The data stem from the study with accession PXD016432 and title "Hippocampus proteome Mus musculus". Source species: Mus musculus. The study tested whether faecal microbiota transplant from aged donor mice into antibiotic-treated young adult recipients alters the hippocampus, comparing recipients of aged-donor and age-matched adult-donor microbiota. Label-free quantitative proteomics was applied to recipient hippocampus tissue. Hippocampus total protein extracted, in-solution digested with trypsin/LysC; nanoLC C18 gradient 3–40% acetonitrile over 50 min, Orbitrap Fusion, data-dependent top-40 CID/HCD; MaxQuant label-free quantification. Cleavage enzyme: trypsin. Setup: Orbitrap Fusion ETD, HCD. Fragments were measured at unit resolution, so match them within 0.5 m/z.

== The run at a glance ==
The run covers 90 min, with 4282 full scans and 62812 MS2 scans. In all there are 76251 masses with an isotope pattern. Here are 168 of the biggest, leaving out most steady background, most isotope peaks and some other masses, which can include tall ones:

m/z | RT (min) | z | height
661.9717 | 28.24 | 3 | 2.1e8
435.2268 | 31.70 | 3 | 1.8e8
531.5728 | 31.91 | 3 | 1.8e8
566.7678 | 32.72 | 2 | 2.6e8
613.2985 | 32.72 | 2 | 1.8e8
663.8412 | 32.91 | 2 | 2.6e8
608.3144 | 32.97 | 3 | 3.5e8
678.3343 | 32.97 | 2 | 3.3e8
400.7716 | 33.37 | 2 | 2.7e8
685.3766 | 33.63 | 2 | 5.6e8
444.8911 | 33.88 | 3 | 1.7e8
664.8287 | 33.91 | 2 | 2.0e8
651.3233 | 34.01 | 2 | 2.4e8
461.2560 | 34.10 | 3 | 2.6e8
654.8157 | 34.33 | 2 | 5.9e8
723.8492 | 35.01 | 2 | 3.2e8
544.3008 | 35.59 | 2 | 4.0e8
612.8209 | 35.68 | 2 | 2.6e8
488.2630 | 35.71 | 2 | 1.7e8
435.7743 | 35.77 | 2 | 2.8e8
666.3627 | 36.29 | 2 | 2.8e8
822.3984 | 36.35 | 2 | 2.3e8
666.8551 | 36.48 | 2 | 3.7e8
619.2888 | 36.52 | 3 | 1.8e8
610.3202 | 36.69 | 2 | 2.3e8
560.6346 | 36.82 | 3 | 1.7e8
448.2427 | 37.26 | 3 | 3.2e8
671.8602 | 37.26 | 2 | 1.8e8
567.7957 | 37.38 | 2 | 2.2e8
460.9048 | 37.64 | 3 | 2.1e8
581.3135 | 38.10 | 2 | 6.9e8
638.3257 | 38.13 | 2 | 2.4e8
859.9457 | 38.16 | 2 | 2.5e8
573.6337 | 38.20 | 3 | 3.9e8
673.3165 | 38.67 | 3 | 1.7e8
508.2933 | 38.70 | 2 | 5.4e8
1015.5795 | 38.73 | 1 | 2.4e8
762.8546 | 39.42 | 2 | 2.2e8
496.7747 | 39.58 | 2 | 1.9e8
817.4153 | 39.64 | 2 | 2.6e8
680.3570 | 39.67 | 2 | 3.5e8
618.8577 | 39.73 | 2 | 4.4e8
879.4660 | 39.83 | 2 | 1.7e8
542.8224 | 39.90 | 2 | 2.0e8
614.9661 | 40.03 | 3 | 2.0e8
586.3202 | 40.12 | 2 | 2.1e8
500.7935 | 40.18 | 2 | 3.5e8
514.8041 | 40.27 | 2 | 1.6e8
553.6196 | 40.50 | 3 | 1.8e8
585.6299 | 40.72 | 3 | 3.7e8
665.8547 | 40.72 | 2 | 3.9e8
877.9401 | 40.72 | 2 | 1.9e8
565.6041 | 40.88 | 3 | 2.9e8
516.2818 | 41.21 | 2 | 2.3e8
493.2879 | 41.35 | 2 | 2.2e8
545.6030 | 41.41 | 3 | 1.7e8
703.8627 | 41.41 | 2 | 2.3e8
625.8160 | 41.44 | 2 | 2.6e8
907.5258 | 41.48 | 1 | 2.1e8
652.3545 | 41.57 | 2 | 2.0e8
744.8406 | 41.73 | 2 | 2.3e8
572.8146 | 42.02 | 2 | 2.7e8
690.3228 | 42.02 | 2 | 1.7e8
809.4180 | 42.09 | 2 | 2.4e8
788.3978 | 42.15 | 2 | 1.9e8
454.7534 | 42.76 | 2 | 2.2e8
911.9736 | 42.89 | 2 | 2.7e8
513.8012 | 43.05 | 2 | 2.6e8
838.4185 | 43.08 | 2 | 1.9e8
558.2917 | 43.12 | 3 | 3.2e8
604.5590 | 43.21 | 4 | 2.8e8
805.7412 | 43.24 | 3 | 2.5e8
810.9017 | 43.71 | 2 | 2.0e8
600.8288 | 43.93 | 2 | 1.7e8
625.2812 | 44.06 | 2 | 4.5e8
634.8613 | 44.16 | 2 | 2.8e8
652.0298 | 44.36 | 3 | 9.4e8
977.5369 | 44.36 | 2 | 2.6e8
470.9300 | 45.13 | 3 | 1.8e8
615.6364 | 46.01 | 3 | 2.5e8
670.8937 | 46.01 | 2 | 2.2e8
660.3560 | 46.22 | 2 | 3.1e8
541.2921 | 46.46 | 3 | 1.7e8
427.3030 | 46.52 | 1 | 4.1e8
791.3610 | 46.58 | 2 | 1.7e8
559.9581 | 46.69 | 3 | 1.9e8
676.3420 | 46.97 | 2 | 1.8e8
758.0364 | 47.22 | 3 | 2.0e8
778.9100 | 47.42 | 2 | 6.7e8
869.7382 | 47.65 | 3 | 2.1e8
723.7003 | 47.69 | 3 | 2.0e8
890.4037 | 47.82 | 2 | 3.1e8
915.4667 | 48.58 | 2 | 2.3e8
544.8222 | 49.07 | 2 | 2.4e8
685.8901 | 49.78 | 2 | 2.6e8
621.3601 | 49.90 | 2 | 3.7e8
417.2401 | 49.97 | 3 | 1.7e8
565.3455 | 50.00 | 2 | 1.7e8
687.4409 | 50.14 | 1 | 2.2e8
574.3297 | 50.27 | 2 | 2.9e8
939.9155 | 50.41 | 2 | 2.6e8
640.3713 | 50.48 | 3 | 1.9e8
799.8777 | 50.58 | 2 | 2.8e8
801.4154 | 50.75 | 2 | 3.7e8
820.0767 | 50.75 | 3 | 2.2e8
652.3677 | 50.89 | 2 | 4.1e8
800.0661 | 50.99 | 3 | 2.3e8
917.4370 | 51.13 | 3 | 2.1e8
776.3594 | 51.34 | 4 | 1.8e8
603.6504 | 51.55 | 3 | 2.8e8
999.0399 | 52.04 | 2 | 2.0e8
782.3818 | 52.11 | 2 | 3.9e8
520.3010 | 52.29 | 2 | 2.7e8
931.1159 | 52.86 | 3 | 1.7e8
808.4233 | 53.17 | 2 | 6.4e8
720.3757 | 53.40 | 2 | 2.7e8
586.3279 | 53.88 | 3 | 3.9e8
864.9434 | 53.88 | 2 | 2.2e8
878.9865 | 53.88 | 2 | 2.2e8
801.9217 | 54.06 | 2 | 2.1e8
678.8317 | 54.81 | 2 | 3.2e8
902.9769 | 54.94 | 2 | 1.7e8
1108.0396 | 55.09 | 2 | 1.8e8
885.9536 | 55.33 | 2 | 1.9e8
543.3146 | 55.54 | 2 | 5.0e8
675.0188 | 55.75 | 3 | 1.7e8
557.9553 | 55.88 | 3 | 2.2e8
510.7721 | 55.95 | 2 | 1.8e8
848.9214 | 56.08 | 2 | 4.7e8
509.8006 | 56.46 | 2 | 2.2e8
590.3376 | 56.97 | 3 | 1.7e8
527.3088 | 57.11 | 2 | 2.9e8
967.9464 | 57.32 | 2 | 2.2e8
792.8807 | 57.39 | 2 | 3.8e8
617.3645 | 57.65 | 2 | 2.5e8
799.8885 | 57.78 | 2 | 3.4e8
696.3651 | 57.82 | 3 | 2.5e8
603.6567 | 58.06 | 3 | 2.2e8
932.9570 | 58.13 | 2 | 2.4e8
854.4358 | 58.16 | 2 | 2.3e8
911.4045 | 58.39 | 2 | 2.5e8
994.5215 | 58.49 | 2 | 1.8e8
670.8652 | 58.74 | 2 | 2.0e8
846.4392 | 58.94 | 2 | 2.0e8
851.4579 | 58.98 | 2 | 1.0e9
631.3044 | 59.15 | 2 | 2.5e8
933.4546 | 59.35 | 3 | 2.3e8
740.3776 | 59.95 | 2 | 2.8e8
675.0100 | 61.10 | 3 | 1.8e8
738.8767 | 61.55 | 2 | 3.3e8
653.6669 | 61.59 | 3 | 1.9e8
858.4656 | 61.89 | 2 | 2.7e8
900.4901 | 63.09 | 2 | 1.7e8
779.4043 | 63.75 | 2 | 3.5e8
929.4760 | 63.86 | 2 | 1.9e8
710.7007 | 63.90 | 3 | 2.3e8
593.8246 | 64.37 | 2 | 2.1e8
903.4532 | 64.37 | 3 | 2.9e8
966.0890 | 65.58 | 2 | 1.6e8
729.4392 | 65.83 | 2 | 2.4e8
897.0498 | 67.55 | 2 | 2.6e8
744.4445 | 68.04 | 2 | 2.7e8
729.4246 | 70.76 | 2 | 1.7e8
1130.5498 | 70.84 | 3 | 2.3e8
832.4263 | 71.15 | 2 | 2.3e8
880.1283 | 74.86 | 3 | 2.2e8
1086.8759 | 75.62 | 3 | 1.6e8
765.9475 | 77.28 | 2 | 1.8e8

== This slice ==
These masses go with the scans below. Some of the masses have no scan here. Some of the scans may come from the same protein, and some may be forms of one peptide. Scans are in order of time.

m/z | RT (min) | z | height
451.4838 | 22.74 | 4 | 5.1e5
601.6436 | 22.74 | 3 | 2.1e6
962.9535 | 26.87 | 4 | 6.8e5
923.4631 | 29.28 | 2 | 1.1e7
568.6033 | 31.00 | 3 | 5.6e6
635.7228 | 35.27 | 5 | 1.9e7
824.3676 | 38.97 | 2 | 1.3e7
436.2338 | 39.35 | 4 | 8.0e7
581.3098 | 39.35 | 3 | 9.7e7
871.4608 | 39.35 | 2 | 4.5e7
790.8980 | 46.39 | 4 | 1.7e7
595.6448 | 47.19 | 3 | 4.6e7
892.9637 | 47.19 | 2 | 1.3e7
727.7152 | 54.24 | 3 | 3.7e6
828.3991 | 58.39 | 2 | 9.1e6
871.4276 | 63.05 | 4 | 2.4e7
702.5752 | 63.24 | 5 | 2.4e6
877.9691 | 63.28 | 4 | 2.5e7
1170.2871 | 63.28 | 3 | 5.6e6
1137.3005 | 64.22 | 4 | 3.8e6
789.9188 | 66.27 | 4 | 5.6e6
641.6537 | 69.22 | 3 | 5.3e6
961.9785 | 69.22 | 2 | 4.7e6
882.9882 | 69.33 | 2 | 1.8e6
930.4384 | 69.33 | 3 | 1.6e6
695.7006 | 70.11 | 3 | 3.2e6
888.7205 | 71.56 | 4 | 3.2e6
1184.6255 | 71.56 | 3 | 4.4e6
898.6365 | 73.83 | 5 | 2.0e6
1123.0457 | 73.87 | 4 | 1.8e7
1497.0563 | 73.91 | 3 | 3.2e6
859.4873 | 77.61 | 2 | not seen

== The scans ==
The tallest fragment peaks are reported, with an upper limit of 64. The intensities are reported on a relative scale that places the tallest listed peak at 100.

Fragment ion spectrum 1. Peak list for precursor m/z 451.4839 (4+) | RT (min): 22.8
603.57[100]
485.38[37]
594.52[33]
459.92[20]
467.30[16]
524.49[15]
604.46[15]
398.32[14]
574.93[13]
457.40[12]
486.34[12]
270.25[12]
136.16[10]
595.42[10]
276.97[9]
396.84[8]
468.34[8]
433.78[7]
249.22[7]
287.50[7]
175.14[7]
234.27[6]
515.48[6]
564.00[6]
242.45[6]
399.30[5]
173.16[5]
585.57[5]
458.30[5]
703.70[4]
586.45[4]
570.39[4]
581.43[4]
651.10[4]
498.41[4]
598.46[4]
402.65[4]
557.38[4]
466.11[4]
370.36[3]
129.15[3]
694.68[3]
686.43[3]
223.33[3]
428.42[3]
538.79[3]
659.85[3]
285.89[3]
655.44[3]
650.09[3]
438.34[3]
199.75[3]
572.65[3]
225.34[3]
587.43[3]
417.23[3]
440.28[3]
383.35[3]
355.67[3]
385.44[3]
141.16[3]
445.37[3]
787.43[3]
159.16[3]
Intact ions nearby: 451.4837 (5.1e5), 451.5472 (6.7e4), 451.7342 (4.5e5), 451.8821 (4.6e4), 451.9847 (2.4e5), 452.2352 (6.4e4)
Best match: RLQSIGTENTEENRR (99%)
Source protein: Fructose-bisphosphate aldolase A (Aldoa, P05064)
Annotated peaks:
175.14,y1+ +R
445.37,y3+ +NR
459.92,y7++
524.49,y8++ +E
574.93,y9++ +T
603.57,y10++ +G
270.25,b2+ +RL
398.32,b3+ +Q
485.38,b4+ +S
598.46,b5+ +I
655.44,b6+ +G
594.52,y10-H2O++
467.30,b4-H2O+
129.15,a1+
457.40,a4+
399.30,b3+ 13C
486.34,b4+ 13C

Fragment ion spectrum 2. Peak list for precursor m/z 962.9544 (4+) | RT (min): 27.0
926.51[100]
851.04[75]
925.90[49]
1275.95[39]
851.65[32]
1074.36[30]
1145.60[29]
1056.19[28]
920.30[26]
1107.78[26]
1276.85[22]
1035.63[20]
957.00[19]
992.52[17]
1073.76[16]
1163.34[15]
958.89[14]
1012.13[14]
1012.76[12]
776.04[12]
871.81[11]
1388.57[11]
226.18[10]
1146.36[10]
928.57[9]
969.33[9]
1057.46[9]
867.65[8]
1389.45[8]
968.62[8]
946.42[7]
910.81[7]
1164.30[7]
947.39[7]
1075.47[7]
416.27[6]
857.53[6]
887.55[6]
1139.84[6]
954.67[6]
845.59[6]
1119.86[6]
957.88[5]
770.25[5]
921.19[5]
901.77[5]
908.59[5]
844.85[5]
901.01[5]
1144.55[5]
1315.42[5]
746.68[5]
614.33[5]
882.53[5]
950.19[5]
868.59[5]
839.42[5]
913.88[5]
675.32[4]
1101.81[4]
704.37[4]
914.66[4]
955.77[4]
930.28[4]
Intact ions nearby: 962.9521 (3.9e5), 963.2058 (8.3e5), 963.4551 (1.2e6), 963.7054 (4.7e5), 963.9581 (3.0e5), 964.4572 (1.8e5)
Best match: DGGGENTDEAQPQPQSQSPSSNKRPSNSTPPPTQLSK (90%)
Source protein: Serine/threonine-protein phosphatase 2A 56 kDa regulatory subunit (Ppp2r5d, Q7TNL5)
Annotated peaks:
867.65,y8+
968.62,y9+ +T
1012.13,y19++
1163.34,y22++ +SQS
776.04,y22+++
1275.95,y24++ +PQ
851.04,y24+++
925.90,y26+++ +PQ
992.52,y28+++ +AQ
1035.63,y29+++ +E
1073.76,y30+++ +D
1145.60,y32+++ +NT
416.27,b5+
946.42,b10+
1074.36,b11+ +Q
913.88,b18++
614.33,b7-NH3+
1057.46,b11-NH3+
1388.57,y26++ or b27-H2O++
958.89,prec-H2O++++
868.59,y8+ 13C
1075.47,b11+ 13C

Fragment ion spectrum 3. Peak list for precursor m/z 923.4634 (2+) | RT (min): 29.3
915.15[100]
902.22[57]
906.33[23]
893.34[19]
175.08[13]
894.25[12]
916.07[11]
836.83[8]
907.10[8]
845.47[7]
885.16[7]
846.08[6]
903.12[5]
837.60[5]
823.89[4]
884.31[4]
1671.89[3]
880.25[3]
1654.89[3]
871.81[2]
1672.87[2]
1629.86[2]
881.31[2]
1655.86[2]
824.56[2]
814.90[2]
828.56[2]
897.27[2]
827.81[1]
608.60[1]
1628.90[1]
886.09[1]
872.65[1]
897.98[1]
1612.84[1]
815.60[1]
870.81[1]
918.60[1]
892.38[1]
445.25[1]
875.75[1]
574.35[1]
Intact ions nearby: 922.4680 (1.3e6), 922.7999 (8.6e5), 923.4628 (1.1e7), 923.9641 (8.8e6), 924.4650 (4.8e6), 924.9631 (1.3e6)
Best match: (carb)-RLQSIGTENTEENRR (35%)
Source protein: Fructose-bisphosphate aldolase A (Aldoa, P05064), if the peptide is right
Annotated peaks:
175.08,y1+ +R
445.25,y3+ +NR
574.35,y4+ +E
823.89,y14++
1671.89,b14+
836.83,b14++
1654.89,b14-NH3+
1655.86,b14-NH3+ 13C
1672.87,b14+ 13C

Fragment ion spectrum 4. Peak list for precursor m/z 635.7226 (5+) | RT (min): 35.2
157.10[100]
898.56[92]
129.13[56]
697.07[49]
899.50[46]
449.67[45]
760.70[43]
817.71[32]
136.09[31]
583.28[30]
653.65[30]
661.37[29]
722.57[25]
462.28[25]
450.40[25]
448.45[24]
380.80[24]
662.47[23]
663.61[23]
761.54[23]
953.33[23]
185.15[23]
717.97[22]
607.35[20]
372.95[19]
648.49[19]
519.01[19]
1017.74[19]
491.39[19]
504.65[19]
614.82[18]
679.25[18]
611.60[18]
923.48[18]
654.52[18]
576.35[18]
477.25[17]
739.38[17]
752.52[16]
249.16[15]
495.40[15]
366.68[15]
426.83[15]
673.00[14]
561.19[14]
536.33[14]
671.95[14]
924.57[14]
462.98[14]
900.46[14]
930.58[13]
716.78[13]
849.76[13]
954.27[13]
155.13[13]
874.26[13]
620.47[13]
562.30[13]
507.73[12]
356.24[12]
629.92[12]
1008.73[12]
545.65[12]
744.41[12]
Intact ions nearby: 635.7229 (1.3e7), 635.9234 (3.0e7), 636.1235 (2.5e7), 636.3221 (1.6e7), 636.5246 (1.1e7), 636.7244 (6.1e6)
Best match: no reliable match

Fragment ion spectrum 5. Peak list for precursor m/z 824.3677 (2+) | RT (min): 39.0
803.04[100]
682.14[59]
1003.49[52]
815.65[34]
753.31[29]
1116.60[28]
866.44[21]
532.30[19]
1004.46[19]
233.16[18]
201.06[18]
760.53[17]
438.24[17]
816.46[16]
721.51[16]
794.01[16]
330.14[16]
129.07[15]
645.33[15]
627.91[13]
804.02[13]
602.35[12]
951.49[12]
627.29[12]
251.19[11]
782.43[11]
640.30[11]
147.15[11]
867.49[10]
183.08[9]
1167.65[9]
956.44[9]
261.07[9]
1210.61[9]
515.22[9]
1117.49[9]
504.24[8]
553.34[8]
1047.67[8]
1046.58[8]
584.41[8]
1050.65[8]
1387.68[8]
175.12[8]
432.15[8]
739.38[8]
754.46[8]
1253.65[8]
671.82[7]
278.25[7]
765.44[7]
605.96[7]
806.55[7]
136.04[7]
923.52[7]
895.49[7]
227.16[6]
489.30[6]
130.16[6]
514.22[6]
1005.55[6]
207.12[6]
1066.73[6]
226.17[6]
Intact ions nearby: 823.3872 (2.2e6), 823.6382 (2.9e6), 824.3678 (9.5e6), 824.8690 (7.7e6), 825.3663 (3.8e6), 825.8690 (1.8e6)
Best match: (carb)-YSTHLHLAEDC(cam)MK (80%)
Source protein: Syntaxin-binding protein 1 (Stxbp1, O08599), if the peptide is right
Annotated peaks:
147.15,y1+ +K
278.25,y2+ +M
438.24,y3+ +C(cam)
553.34,y4+ +D
682.14,y5+ +E
753.31,y6+ +A
866.44,y7+ +L
1003.49,y8+ +H
1116.60,y9+ +L
1253.65,y10+ +H
721.51,y12++ +ST
207.12,b1+ +(carb)-Y
532.30,b4+ +STH
645.33,b5+ +L
782.43,b6+ +H
895.49,b7+ +L
1210.61,b10+ +AED
605.96,b10++
129.07,y1-H2O+
514.22,b4-H2O+
515.22,b4-NH3+
765.44,b6-NH3+
504.24,a4+
627.29,b5-H2O+ or y10++
815.65,prec-H2O++
136.04,Y immonium
867.49,y7+ 13C
1004.46,y8+ 13C
1117.49,y9+ 13C

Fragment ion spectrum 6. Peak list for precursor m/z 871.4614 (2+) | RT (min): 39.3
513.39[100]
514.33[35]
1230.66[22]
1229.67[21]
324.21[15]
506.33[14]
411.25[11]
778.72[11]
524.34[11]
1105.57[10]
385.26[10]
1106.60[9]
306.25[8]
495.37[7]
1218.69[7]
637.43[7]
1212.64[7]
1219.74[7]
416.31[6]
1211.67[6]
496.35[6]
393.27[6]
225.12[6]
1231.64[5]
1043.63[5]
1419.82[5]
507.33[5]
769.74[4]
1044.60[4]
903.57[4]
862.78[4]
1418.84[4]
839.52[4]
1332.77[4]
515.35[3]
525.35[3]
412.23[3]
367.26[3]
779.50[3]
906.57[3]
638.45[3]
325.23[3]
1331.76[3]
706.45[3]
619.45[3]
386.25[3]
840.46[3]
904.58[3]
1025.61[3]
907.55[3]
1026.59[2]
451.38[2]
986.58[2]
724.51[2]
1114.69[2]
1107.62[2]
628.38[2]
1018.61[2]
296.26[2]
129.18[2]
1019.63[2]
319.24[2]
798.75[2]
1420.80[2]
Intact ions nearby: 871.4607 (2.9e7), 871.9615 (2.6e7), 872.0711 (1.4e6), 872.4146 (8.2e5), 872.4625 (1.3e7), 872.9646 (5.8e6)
Best match: SVHSLISDFKDPPTAK (99%)
Source protein: Syntaxin-binding protein 1 (Stxbp1, O08599)
Annotated peaks:
319.24,y3+ +TAK
416.31,y4+ +P
513.39,y5+ +P
628.38,y6+ +D
903.57,y8+ +FK
1018.61,y9+ +D
1105.57,y10+ +S
1218.69,y11+ +I
1331.76,y12+ +L
1418.84,y13+ +S
778.72,y14++ +H
324.21,b3+ +SVH
411.25,b4+ +S
524.34,b5+ +L
637.43,b6+ +I
724.51,b7+ +S
839.52,b8+ +D
986.58,b9+ +F
1114.69,b10+ +K
1229.67,b11+ +D
129.18,y1-H2O+
495.37,y5-H2O+
306.25,b3-H2O+
393.27,b4-H2O+
506.33,b5-H2O+
619.45,b6-H2O+
706.45,b7-H2O+
1211.67,b11-H2O+
1212.64,b11-NH3+
296.26,a3+
412.23,b4+ 13C
514.33,y5+ 13C
525.35,b5+ 13C
638.45,b6+ 13C
840.46,b8+ 13C
904.58,y8+ 13C
1106.60,y10+ 13C
1219.74,y11+ 13C
1419.82,y13+ 13C

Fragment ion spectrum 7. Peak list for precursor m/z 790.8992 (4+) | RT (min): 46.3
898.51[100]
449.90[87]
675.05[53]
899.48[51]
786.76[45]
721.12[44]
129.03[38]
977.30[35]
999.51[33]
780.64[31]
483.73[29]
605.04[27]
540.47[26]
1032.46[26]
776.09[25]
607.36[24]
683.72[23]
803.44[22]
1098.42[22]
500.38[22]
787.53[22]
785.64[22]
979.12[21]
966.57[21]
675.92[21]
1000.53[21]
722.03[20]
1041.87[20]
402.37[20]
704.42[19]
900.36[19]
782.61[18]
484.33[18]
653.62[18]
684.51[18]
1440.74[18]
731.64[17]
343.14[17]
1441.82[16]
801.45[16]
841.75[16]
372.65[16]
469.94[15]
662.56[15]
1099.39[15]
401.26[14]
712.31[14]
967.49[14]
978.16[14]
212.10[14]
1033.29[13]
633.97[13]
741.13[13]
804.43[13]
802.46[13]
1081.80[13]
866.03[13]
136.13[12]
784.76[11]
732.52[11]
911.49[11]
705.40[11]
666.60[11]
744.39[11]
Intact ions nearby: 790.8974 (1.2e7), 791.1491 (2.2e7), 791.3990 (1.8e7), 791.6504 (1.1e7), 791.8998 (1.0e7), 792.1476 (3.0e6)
Best match: (carb)-ALSDHHVYLEGTLLKPNMVTPGHAC(cam)TQK (70%)
Source protein: Fructose-bisphosphate aldolase A (Aldoa, P05064), if the peptide is right
Annotated peaks:
607.36,y5+
744.39,y6+ +H
801.45,y7+ +G
401.26,y7++
898.51,y8+ +P
449.90,y8++
999.51,y9+ +T
500.38,y9++
1440.74,y13+
721.12,y13++
841.75,y15++ +LK
977.30,y18++ +GTL
1041.87,y19++ +E
1098.42,y20++ +L
911.49,y24+++
704.42,b6+
803.44,b7+ +V
402.37,b7++
483.73,b8++ +Y
540.47,b9++ +L
605.04,b10++ +E
1081.80,b19++
776.09,y14-H2O++
966.57,b8+ or b17++
136.13,Y immonium
705.40,b6+ 13C
804.43,b7+ 13C
899.48,y8+ 13C
1000.53,y9+ 13C
1441.82,y13+ 13C

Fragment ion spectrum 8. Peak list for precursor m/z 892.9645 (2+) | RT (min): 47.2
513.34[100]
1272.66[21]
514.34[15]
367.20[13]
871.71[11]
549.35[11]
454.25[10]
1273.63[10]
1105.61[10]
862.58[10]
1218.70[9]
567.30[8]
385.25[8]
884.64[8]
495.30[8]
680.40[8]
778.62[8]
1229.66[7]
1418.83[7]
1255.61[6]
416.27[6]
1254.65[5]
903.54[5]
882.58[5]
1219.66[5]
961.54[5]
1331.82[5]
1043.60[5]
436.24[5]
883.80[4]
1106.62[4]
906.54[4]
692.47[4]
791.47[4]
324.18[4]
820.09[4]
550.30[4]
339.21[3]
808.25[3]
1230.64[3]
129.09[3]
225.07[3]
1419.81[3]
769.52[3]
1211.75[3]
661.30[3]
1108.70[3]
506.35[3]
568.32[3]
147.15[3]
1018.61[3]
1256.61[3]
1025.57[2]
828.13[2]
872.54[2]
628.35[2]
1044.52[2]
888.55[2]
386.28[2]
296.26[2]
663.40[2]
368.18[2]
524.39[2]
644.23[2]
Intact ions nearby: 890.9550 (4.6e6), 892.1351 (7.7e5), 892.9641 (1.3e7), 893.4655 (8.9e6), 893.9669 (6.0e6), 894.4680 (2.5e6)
Relative to scan 6, the neutral mass is about 43.01 Da heavier. The peaks in common include that scan's y6+, y8+, y9+, y10+, y11+, y12+, y13+ and y14++. Shifted by that mass: that scan's b3+ to 367.20, b4+ to 454.25, b5+ to 567.30, b6+ to 680.40, b8+ to 882.58.
Best match: (carb)-SVHSLISDFKDPPTAK (85%)
Source protein: Syntaxin-binding protein 1 (Stxbp1, O08599)
Annotated peaks:
147.15,y1+ +K
416.27,y4+ +PTA
513.34,y5+ +P
628.35,y6+ +D
903.54,y8+ +FK
1018.61,y9+ +D
1105.61,y10+ +S
1218.70,y11+ +I
1331.82,y12+ +L
1418.83,y13+ +S
778.62,y14++ +H
828.13,y15++ +V
367.20,b3+ +(carb)-SVH
454.25,b4+ +S
567.30,b5+ +L
680.40,b6+ +I
882.58,b8+ +SD
1272.66,b11+ +FKD
129.09,y1-H2O+
495.30,y5-H2O+
436.24,b4-H2O+
549.35,b5-H2O+
1254.65,b11-H2O+
1255.61,b11-NH3+
339.21,a3+
368.18,b3+ 13C
514.34,y5+ 13C
568.32,b5+ 13C
1106.62,y10+ 13C
1219.66,y11+ 13C
1256.61,b11-NH3+ 13C
1273.63,b11+ 13C
1419.81,y13+ 13C

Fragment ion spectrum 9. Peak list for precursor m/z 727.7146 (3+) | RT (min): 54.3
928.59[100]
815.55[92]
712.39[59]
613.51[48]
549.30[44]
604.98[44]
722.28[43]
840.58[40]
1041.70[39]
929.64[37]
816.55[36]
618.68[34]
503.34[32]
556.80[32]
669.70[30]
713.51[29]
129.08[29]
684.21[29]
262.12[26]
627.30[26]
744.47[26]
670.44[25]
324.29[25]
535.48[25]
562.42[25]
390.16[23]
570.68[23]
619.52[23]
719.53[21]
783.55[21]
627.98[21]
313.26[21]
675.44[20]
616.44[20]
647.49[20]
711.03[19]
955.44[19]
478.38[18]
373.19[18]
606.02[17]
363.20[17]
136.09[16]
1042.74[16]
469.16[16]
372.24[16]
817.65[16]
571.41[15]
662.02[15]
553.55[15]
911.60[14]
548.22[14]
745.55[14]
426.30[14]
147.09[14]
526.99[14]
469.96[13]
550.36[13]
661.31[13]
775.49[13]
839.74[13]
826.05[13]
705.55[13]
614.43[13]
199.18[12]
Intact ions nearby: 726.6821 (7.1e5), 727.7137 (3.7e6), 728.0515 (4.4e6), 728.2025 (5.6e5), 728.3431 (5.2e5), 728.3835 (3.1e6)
Best match: (carb)-YRGEYKDNALLAQLIQDK (85%)
Source protein: Syntaxin-binding protein 1 (Stxbp1, O08599)
Annotated peaks:
147.09,y1+ +K
262.12,y2+ +D
390.16,y3+ +Q
503.34,y4+ +I
616.44,y5+ +L
744.47,y6+ +Q
815.55,y7+ +A
928.59,y8+ +L
1041.70,y9+ +L
556.80,y10++ +A
363.20,b2+ +(carb)-YR
549.30,b4+ +GE
712.39,b5+ +Y
955.44,b7+ +KD
478.38,b7++
535.48,b8++ +N
627.30,b10++ +AL
684.21,b11++ +L
719.53,b12++ +A
783.55,b13++ +Q
372.24,y3-H2O+
373.19,y3-NH3+
911.60,y8-NH3+
136.09,Y immonium
550.36,b4+ 13C
713.51,b5+ 13C
745.55,y6+ 13C
816.55,y7+ 13C
929.64,y8+ 13C
1042.74,y9+ 13C

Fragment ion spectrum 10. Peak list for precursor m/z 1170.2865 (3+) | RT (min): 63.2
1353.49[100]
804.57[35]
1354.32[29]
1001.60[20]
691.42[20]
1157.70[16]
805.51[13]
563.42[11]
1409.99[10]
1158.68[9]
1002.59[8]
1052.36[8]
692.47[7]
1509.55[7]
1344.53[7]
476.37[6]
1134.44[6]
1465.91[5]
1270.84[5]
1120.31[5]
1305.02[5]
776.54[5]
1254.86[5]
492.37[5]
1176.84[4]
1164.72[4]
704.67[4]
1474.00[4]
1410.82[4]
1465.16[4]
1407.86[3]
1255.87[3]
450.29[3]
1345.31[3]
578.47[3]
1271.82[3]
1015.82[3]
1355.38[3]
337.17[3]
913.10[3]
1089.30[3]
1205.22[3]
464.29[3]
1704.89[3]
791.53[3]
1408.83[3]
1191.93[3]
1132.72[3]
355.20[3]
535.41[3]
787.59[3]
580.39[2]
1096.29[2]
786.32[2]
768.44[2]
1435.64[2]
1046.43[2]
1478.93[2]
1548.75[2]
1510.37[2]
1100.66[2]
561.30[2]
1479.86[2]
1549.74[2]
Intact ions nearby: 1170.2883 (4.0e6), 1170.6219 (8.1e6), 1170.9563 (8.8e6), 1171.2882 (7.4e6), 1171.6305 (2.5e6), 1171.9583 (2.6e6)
Best match: LIQHAQIPPEDSEIITNMAHLGVPIVTDSTLR (99%)
Source protein: Syntaxin-binding protein 1 (Stxbp1, O08599)
Annotated peaks:
476.37,y4+
791.53,y7+ +VTD
1001.60,y9+ +PI
1100.66,y10+ +V
1157.70,y11+ +G
1270.84,y12+ +L
1407.86,y13+ +H
704.67,y13++
1478.93,y14+ +A
913.10,y17++ +TNM
1191.93,y22++
1353.49,y25++ +PPE
1409.99,y26++ +I
1474.00,y27++ +Q
1509.55,y28++ +A
355.20,b3+ +LIQ
492.37,b4+ +H
563.42,b5+ +A
691.42,b6+ +Q
804.57,b7+ +I
1120.31,b20++
1176.84,b21++ +L
1205.22,b22++ +G
1254.86,b23++ +V
787.59,b7-NH3+
535.41,a5+
776.54,a7+
805.51,b7+ 13C
1002.59,y9+ 13C
1158.68,y11+ 13C
1271.82,y12+ 13C
1408.83,y13+ 13C
1479.86,y14+ 13C

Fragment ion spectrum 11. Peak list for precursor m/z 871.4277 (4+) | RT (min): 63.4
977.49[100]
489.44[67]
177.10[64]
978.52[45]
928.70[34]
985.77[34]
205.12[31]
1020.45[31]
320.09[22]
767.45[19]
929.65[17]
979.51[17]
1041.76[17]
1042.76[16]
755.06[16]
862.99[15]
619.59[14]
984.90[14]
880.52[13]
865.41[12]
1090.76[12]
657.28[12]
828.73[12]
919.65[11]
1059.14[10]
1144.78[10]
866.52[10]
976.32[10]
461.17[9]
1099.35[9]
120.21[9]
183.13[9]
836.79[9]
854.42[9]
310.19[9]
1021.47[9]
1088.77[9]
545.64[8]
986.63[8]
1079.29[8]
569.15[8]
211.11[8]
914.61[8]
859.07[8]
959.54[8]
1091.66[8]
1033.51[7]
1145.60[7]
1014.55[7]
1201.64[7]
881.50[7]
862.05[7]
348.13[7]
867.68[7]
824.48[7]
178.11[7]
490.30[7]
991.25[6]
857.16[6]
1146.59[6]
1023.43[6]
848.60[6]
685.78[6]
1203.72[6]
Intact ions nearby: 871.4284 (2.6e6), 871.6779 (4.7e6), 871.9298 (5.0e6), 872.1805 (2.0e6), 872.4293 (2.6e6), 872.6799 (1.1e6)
Best match: unknown

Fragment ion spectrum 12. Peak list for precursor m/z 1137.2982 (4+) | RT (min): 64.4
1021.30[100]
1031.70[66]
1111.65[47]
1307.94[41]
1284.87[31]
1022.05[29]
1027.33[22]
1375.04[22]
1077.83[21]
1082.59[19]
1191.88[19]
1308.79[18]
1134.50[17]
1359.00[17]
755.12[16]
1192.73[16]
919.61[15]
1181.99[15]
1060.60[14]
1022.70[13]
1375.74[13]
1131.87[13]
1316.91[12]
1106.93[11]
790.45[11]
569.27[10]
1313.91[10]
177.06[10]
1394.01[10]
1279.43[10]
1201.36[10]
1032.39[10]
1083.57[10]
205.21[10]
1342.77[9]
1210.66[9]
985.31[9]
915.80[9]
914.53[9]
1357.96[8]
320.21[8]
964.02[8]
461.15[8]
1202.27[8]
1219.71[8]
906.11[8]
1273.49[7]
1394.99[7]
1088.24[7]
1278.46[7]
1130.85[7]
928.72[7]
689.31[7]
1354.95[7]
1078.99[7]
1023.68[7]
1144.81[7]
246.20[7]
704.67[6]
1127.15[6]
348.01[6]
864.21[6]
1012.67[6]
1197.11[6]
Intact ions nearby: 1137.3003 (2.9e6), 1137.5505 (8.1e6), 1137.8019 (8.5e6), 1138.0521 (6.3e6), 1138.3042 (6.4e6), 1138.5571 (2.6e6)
Best match: GFDPSSPVLHELTFQAM(cam)SYDLLPIENDVYKYETSGIGEAR (25%) or GFDPSSPVLH(cam)ELTFQAMSYDLLPIENDVYKYETSGIGEAR (10%)
These differ only in where the modification sits.
Source protein: Syntaxin-binding protein 1 (Stxbp1, O08599), if the peptide is right
Annotated peaks (first sequence):
246.20,y2+ +AR
689.31,y7+
790.45,y8+ +T
919.61,y9+ +E
1082.59,y10+ +Y
1210.66,y11+ +K
1021.30,y18++
1077.83,y19++ +L
1134.50,y20++ +L
1191.88,y21++ +D
1273.49,y22++ +Y
1316.91,y23++ +S
205.21,b2+ +GF
320.21,b3+ +D
864.21,b16++
1197.11,b21++
1359.00,b24++ +LPI
1307.94,y23-H2O++
177.06,a2+
1083.57,y10+ 13C

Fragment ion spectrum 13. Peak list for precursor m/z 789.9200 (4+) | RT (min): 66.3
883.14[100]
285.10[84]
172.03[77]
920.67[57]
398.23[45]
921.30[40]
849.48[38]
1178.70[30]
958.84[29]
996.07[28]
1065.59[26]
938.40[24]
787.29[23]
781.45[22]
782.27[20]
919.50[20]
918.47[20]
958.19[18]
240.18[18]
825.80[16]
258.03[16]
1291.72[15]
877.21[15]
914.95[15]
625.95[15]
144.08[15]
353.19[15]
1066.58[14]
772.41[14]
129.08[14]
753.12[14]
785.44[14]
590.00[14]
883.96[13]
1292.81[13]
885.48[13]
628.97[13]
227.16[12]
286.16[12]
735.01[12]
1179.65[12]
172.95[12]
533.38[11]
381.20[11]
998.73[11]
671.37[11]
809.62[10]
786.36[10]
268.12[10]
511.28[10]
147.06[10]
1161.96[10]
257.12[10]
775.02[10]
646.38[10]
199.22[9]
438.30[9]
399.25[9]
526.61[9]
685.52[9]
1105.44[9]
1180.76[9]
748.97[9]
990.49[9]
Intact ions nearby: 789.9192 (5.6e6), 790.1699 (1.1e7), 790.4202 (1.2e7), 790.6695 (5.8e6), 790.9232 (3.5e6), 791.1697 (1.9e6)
Best match: (carb)-QLLLTADDRVNPC(cam)IGGVILFHETLYQK (90%)
Source protein: Fructose-bisphosphate aldolase A (Aldoa, P05064)
Annotated peaks:
147.06,y1+ +K
438.30,y3+ +YQ
781.45,y6+ +ETL
918.47,y7+ +H
1065.59,y8+ +F
1178.70,y9+ +L
590.00,y9++
1291.72,y10+ +I
646.38,y10++
753.12,y13++ +GGV
809.62,y14++ +I
625.95,y16+++ +PC(cam)
849.48,y22+++
883.14,y23+++ +T
920.67,y24+++ +L
172.03,b1+ +(carb)-Q
285.10,b2+ +L
398.23,b3+ +L
511.28,b4+ +L
129.08,y1-H2O+
268.12,b2-NH3+
381.20,b3-NH3+
144.08,a1+
885.48,a8+
257.12,a2+ or y2-H2O+
533.38,y8++ or y4-H2O+
785.44,prec-H2O++++
399.25,b3+ 13C
1066.58,y8+ 13C
1179.65,y9+ 13C
1292.81,y10+ 13C

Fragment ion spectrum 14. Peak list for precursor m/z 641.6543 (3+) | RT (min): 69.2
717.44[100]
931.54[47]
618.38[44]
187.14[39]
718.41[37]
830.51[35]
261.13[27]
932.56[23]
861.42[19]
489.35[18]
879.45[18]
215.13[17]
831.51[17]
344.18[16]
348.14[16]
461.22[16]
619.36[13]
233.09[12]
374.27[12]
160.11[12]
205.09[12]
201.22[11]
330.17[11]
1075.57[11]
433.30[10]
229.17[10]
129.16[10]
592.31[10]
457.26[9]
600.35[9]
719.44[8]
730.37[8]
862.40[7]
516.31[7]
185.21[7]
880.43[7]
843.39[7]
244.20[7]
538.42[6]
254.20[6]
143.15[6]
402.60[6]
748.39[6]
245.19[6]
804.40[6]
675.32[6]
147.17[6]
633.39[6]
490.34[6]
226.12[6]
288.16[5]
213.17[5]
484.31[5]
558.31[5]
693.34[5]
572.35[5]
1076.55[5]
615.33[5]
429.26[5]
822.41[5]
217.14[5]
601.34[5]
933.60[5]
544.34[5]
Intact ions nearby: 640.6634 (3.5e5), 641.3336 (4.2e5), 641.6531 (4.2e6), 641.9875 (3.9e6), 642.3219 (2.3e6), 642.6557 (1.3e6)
Best match: MTDIMTEGITIVEDINK (99%)
Source protein: Syntaxin-binding protein 1 (Stxbp1, O08599)
Annotated peaks:
147.17,y1+ +K
261.13,y2+ +N
374.27,y3+ +I
489.35,y4+ +D
618.38,y5+ +E
717.44,y6+ +V
830.51,y7+ +I
931.54,y8+ +T
233.09,b2+ +MT
348.14,b3+ +D
461.22,b4+ +I
592.31,b5+ +M
693.34,b6+ +T
822.41,b7+ +E
879.45,b8+ +G
129.16,y1-H2O+
244.20,y2-NH3+
600.35,y5-H2O+
457.26,y8-H2O++
215.13,b2-H2O+
330.17,b3-H2O+
675.32,b6-H2O+
804.40,b7-H2O+
861.42,b8-H2O+
1075.57,b10-H2O+
538.42,b10-H2O++
205.09,a2+
490.34,y4+ 13C
619.36,y5+ 13C
718.41,y6+ 13C
831.51,y7+ 13C
862.40,b8-H2O+ 13C
880.43,b8+ 13C
932.56,y8+ 13C
1076.55,b10-H2O+ 13C

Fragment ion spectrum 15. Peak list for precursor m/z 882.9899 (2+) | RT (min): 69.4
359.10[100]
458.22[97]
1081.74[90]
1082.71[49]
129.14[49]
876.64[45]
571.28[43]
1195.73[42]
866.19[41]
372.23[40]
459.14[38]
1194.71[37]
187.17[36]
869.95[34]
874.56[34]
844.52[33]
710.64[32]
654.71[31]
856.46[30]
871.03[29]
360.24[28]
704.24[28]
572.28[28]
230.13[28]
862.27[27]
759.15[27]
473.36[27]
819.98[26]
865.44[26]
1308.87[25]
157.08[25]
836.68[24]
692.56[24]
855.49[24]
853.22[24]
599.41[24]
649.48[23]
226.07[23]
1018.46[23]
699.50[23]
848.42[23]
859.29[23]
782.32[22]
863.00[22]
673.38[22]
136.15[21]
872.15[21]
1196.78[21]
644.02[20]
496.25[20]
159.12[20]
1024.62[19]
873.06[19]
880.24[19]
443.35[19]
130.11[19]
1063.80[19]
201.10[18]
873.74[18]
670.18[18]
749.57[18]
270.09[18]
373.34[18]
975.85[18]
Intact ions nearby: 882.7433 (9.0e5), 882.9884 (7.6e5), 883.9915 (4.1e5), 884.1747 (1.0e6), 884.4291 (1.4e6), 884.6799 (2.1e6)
Best match: (carb)-WEVLIGSTHILTPQK (90%)
Source protein: Syntaxin-binding protein 1 (Stxbp1, O08599)
Annotated peaks:
372.23,y3+ +PQK
473.36,y4+ +T
699.50,y6+ +IL
1024.62,y9+ +STH
1081.74,y10+ +G
1194.71,y11+ +I
654.71,y12++ +L
704.24,y13++ +V
230.13,b1+ +(carb)-W
359.10,b2+ +E
458.22,b3+ +V
571.28,b4+ +L
129.14,y1-H2O+
159.12,W immonium
360.24,b2+ 13C
459.14,b3+ 13C
1082.71,y10+ 13C

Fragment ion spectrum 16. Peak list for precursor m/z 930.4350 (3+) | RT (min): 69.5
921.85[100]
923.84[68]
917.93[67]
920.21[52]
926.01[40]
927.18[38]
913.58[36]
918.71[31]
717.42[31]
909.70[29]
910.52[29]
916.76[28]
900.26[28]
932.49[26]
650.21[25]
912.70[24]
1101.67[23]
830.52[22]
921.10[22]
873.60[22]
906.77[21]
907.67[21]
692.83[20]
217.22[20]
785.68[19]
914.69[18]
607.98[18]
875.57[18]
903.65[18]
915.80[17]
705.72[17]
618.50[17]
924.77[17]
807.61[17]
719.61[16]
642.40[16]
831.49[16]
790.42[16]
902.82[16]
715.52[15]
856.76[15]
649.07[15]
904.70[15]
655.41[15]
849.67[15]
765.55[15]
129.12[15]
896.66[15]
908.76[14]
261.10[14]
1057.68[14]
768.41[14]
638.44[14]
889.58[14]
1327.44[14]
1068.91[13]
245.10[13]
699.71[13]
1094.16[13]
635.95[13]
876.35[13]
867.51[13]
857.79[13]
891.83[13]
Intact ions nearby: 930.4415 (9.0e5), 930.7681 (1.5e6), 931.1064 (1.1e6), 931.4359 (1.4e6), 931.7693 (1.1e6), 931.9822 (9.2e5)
Compared with scan 14, the neutral mass is about 866.34 Da heavier. Shared peaks include scan 14's y2+, y5+, y6+ and y7+. Moved by the same mass: scan 14's b4+ to 1327.44 (b11+ here).
Best match: MLSSC(cam)C(cam)KMTDIMTEGITIVEDINK (90%)
Source protein: Syntaxin-binding protein 1 (Stxbp1, O08599)
Annotated peaks:
261.10,y2+ +NK
618.50,y5+ +EDI
717.42,y6+ +V
830.52,y7+ +I
1101.67,y10+ +GIT
896.66,y16++
245.10,b2+ +ML
867.51,b7+
607.98,b10++ +MTD
1327.44,b11+ +I
873.60,b15++
129.12,y1-H2O+
913.58,y8-H2O+
217.22,a2+
914.69,y8-H2O+ 13C

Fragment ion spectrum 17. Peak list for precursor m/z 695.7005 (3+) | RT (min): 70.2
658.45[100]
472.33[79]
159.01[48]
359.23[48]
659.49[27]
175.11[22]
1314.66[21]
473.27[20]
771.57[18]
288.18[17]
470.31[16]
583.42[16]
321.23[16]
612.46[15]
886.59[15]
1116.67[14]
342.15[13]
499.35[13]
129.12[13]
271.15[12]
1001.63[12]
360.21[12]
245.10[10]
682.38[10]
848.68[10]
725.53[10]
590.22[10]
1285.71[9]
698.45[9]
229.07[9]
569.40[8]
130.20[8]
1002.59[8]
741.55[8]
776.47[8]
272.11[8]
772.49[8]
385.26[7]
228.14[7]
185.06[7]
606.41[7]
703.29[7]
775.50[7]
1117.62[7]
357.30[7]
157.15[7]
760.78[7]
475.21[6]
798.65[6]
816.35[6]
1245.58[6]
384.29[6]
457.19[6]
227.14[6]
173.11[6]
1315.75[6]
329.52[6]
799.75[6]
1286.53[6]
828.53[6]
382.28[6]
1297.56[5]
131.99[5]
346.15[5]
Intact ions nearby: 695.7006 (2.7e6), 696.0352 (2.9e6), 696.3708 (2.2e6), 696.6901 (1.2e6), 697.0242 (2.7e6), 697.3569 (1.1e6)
Best match: (carb)-VKEVLLDEDDDLWIALR (60%) or VK(carb)EVLLDEDDDLWIALR (10%)
These differ only in where the modification sits.
Source protein: Syntaxin-binding protein 1 (Stxbp1, O08599), if the peptide is right
Annotated peaks (first sequence):
175.11,y1+ +R
288.18,y2+ +L
359.23,y3+ +A
472.33,y4+ +I
658.45,y5+ +W
771.57,y6+ +L
886.59,y7+ +D
1001.63,y8+ +D
1116.67,y9+ +D
1245.58,y10+ +E
271.15,b2+ +(carb)-VK
499.35,b4+ +EV
612.46,b5+ +L
725.53,b6+ +L
1314.66,b11+
157.15,y1-H2O+
382.28,b3-H2O+
159.01,W immonium
360.21,y3+ 13C
473.27,y4+ 13C
659.49,y5+ 13C
772.49,y6+ 13C
1002.59,y8+ 13C
1117.62,y9+ 13C
1315.75,b11+ 13C

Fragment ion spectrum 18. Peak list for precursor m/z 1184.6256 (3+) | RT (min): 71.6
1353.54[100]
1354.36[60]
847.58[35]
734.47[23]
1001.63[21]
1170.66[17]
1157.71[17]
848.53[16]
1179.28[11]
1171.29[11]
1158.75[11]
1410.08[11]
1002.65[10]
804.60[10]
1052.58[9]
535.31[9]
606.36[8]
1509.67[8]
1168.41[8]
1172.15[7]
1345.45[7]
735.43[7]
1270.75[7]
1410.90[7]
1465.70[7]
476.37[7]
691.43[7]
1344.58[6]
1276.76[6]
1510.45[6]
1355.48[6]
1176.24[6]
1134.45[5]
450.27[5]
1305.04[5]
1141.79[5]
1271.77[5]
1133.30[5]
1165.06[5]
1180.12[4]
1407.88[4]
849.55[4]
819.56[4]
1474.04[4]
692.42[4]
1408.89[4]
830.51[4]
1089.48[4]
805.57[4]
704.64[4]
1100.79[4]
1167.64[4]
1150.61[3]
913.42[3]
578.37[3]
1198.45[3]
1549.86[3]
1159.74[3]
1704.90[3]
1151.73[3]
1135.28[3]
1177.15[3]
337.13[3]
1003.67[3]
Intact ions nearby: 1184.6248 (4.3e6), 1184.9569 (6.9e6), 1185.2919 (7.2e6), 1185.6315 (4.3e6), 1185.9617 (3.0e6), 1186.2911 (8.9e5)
Against scan 10, this peptide measures about 43.02 Da heavier. Recurring here: scan 10's y11+, y12+, y13+, y13++, y25++, y26++, y27++ and y28++. Moved by the same mass, divided by the ion's charge: scan 10's b4+ to 535.31, b5+ to 606.36, b6+ to 734.47, b7+ to 847.58, b20++ to 1141.79.
Best match: (carb)-LIQHAQIPPEDSEIITNMAHLGVPIVTDSTLR (85%)
Source protein: Syntaxin-binding protein 1 (Stxbp1, O08599)
Annotated peaks:
476.37,y4+
1001.63,y9+
1100.79,y10+ +V
1157.71,y11+ +G
1270.75,y12+ +L
1407.88,y13+ +H
704.64,y13++
1353.54,y25++
1410.08,y26++ +I
1474.04,y27++ +Q
1509.67,y28++ +A
1052.58,y29+++ +H
535.31,b4+
606.36,b5+ +A
734.47,b6+ +Q
847.58,b7+ +I
1170.66,b10+ +PPE
1141.79,b20++
830.51,b7-NH3+
578.37,a5+
819.56,a7+
735.43,b6+ 13C
848.53,b7+ 13C
1002.65,y9+ 13C
1158.75,y11+ 13C
1271.77,y12+ 13C
1408.89,y13+ 13C

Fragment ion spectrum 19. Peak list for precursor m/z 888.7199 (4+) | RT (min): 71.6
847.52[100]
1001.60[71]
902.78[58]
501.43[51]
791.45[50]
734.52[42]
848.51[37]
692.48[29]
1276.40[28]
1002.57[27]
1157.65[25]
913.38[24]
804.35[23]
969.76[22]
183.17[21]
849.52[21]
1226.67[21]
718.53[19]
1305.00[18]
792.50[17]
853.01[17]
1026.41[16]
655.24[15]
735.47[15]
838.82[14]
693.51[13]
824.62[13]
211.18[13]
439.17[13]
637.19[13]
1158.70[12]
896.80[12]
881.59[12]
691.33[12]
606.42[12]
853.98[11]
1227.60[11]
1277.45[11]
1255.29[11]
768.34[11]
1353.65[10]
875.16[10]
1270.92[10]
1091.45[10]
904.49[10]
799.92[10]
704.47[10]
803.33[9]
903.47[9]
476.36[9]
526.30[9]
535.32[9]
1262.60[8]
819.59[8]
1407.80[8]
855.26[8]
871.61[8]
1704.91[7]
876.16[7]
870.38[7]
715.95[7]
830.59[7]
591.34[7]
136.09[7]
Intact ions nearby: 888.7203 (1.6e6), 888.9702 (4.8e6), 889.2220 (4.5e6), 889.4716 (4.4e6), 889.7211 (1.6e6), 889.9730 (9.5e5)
Same neutral mass as scan 18, in a different charge state and at about the same time. The peaks in common include that scan's b7+, y4+, y9+, y11+, y12+, y13+, y13++ and y25++.
Best match: (carb)-LIQHAQIPPEDSEIITNMAHLGVPIVTDSTLR (60%)
Source protein: Syntaxin-binding protein 1 (Stxbp1, O08599), if the peptide is right
Annotated peaks:
476.36,y4+
591.34,y5+ +D
692.48,y6+ +T
791.45,y7+ +V
904.49,y8+ +I
1001.60,y9+ +P
501.43,y9++
1157.65,y11+ +GV
1270.92,y12+ +L
1407.80,y13+ +H
704.47,y13++
913.38,y17++
969.76,y18++ +I
1305.00,y24++
870.38,y24+++
1353.65,y25++ +P
902.78,y25+++
535.32,b4+
606.42,b5+ +A
734.52,b6+ +Q
847.52,b7+ +I
1226.67,b22++
1276.40,b23++ +V
830.59,b7-NH3+
1026.41,y19++ or b28+++
693.51,y6+ 13C
735.47,b6+ 13C
792.50,y7+ 13C
848.51,b7+ 13C
1002.57,y9+ 13C
1158.70,y11+ 13C

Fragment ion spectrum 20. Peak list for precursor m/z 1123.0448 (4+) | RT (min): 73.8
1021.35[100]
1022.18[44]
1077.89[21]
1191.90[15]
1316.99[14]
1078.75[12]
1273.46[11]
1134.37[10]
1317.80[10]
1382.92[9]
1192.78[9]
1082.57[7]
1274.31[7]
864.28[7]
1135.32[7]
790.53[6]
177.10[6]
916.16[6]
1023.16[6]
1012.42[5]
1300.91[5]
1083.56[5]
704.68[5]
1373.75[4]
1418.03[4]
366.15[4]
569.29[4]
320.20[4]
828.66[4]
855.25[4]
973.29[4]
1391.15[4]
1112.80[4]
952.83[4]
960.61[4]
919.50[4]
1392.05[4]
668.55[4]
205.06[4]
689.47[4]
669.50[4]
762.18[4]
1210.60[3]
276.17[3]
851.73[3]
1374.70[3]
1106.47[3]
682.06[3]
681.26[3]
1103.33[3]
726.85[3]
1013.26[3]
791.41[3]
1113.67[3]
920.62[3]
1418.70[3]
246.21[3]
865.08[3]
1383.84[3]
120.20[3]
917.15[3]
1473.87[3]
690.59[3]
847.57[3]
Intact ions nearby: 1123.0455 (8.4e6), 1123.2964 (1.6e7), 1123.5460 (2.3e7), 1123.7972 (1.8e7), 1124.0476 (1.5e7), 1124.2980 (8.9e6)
Best match: GFDPSSPVLHELTFQAMSYDLLPIENDVYKYETSGIGEAR (99%)
Source protein: Syntaxin-binding protein 1 (Stxbp1, O08599)
Annotated peaks:
246.21,y2+ +AR
689.47,y7+
790.53,y8+ +T
919.50,y9+ +E
1082.57,y10+ +Y
1210.60,y11+ +K
1373.75,y12+ +Y
1021.35,y18++
1077.89,y19++ +L
1134.37,y20++ +L
1191.90,y21++ +D
1273.46,y22++ +Y
1316.99,y23++ +S
1418.03,y25++ +AM
205.06,b2+ +GF
320.20,b3+ +D
828.66,b15++
177.10,a2+
120.20,F immonium
791.41,y8+ 13C
1083.56,y10+ 13C
1374.70,y12+ 13C

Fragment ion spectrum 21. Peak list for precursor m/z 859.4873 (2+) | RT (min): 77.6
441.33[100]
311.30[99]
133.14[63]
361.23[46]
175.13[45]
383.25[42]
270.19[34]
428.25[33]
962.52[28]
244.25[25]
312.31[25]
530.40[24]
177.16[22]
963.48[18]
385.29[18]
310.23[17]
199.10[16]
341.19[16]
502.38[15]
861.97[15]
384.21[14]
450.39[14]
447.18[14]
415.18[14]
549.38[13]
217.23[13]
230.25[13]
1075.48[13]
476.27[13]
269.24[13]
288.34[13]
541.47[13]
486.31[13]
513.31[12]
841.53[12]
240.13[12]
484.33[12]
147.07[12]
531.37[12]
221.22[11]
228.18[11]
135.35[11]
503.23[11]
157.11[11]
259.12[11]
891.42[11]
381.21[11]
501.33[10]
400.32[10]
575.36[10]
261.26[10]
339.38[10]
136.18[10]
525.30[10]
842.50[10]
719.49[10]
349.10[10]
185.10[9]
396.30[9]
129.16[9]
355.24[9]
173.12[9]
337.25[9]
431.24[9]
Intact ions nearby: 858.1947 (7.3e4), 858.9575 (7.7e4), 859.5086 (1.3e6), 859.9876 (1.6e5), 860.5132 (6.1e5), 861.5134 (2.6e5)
Best match: (carb)-LIIFILGGVSLNEMR (90%)
Source protein: Syntaxin-binding protein 1 (Stxbp1, O08599)
Annotated peaks:
175.13,y1+ +R
549.38,y4+ +NEM
962.52,y9+
1075.48,y10+ +L
157.11,b1+ +(carb)-L
270.19,b2+ +I
383.25,b3+ +I
530.40,b4+ +F
129.16,a1+
355.24,a3+
502.38,a4+
384.21,b3+ 13C
963.48,y9+ 13C

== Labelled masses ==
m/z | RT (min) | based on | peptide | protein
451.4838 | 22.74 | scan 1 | RLQSIGTENTEENRR | Aldoa
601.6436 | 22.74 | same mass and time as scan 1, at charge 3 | RLQSIGTENTEENRR | Aldoa
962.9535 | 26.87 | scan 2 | DGGGENTDEAQPQPQSQSPSSNKRPSNSTPPPTQLSK | Ppp2r5d
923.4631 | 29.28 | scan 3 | (carb)-RLQSIGTENTEENRR (only a guess) | Aldoa, if the peptide is right
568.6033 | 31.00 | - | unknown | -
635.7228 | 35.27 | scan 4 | unknown | -
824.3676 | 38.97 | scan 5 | (carb)-YSTHLHLAEDC(cam)MK (uncertain) | Stxbp1, if the peptide is right
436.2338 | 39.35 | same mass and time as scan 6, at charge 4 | SVHSLISDFKDPPTAK | Stxbp1
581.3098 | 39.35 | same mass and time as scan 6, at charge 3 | SVHSLISDFKDPPTAK | Stxbp1
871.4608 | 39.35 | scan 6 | SVHSLISDFKDPPTAK | Stxbp1
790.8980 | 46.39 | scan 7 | (carb)-ALSDHHVYLEGTLLKPNMVTPGHAC(cam)TQK (uncertain) | Aldoa, if the peptide is right
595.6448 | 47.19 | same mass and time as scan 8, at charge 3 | (carb)-SVHSLISDFKDPPTAK | Stxbp1
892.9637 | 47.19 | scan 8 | (carb)-SVHSLISDFKDPPTAK | Stxbp1
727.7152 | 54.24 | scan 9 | (carb)-YRGEYKDNALLAQLIQDK | Stxbp1
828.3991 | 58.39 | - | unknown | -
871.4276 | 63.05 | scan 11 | unknown | -
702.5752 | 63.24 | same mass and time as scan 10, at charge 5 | LIQHAQIPPEDSEIITNMAHLGVPIVTDSTLR | Stxbp1
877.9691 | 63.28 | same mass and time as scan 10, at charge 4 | LIQHAQIPPEDSEIITNMAHLGVPIVTDSTLR | Stxbp1
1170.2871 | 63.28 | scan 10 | LIQHAQIPPEDSEIITNMAHLGVPIVTDSTLR | Stxbp1
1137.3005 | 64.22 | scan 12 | GFDPSSPVLHELTFQAM(cam)SYDLLPIENDVYKYETSGIGEAR (only a guess) | Stxbp1, if the peptide is right
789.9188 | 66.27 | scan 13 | (carb)-QLLLTADDRVNPC(cam)IGGVILFHETLYQK | Aldoa
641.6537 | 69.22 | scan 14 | MTDIMTEGITIVEDINK | Stxbp1
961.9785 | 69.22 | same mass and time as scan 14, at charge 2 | MTDIMTEGITIVEDINK | Stxbp1
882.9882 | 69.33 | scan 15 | (carb)-WEVLIGSTHILTPQK | Stxbp1
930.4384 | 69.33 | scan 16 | MLSSC(cam)C(cam)KMTDIMTEGITIVEDINK | Stxbp1
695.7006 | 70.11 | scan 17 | (carb)-VKEVLLDEDDDLWIALR (uncertain) | Stxbp1, if the peptide is right
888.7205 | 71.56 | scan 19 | (carb)-LIQHAQIPPEDSEIITNMAHLGVPIVTDSTLR (uncertain) | Stxbp1, if the peptide is right
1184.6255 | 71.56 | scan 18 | (carb)-LIQHAQIPPEDSEIITNMAHLGVPIVTDSTLR | Stxbp1
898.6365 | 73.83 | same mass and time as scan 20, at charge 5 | GFDPSSPVLHELTFQAMSYDLLPIENDVYKYETSGIGEAR | Stxbp1
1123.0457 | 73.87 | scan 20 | GFDPSSPVLHELTFQAMSYDLLPIENDVYKYETSGIGEAR | Stxbp1
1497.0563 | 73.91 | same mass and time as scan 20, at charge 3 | GFDPSSPVLHELTFQAMSYDLLPIENDVYKYETSGIGEAR | Stxbp1
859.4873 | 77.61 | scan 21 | (carb)-LIIFILGGVSLNEMR | Stxbp1

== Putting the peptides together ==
- Scans 1 and 13: 2 peptides of Fructose-bisphosphate aldolase A (Aldoa, P05064). These scans cover residues 43-57 and 61-87 of its 364 residues. Scans 3 and 7 may belong here too.
- Scans 6, 8, 9, 10, 14, 15, 16, 18, 20 and 21: 8 peptides of Syntaxin-binding protein 1 (Stxbp1, O08599). These scans cover residues 40-63, 83-98, 191-208, 236-275, 426-457, 537-551 and 563-577 of its 594 residues. Scans 5, 12, 17 and 19 may belong here too.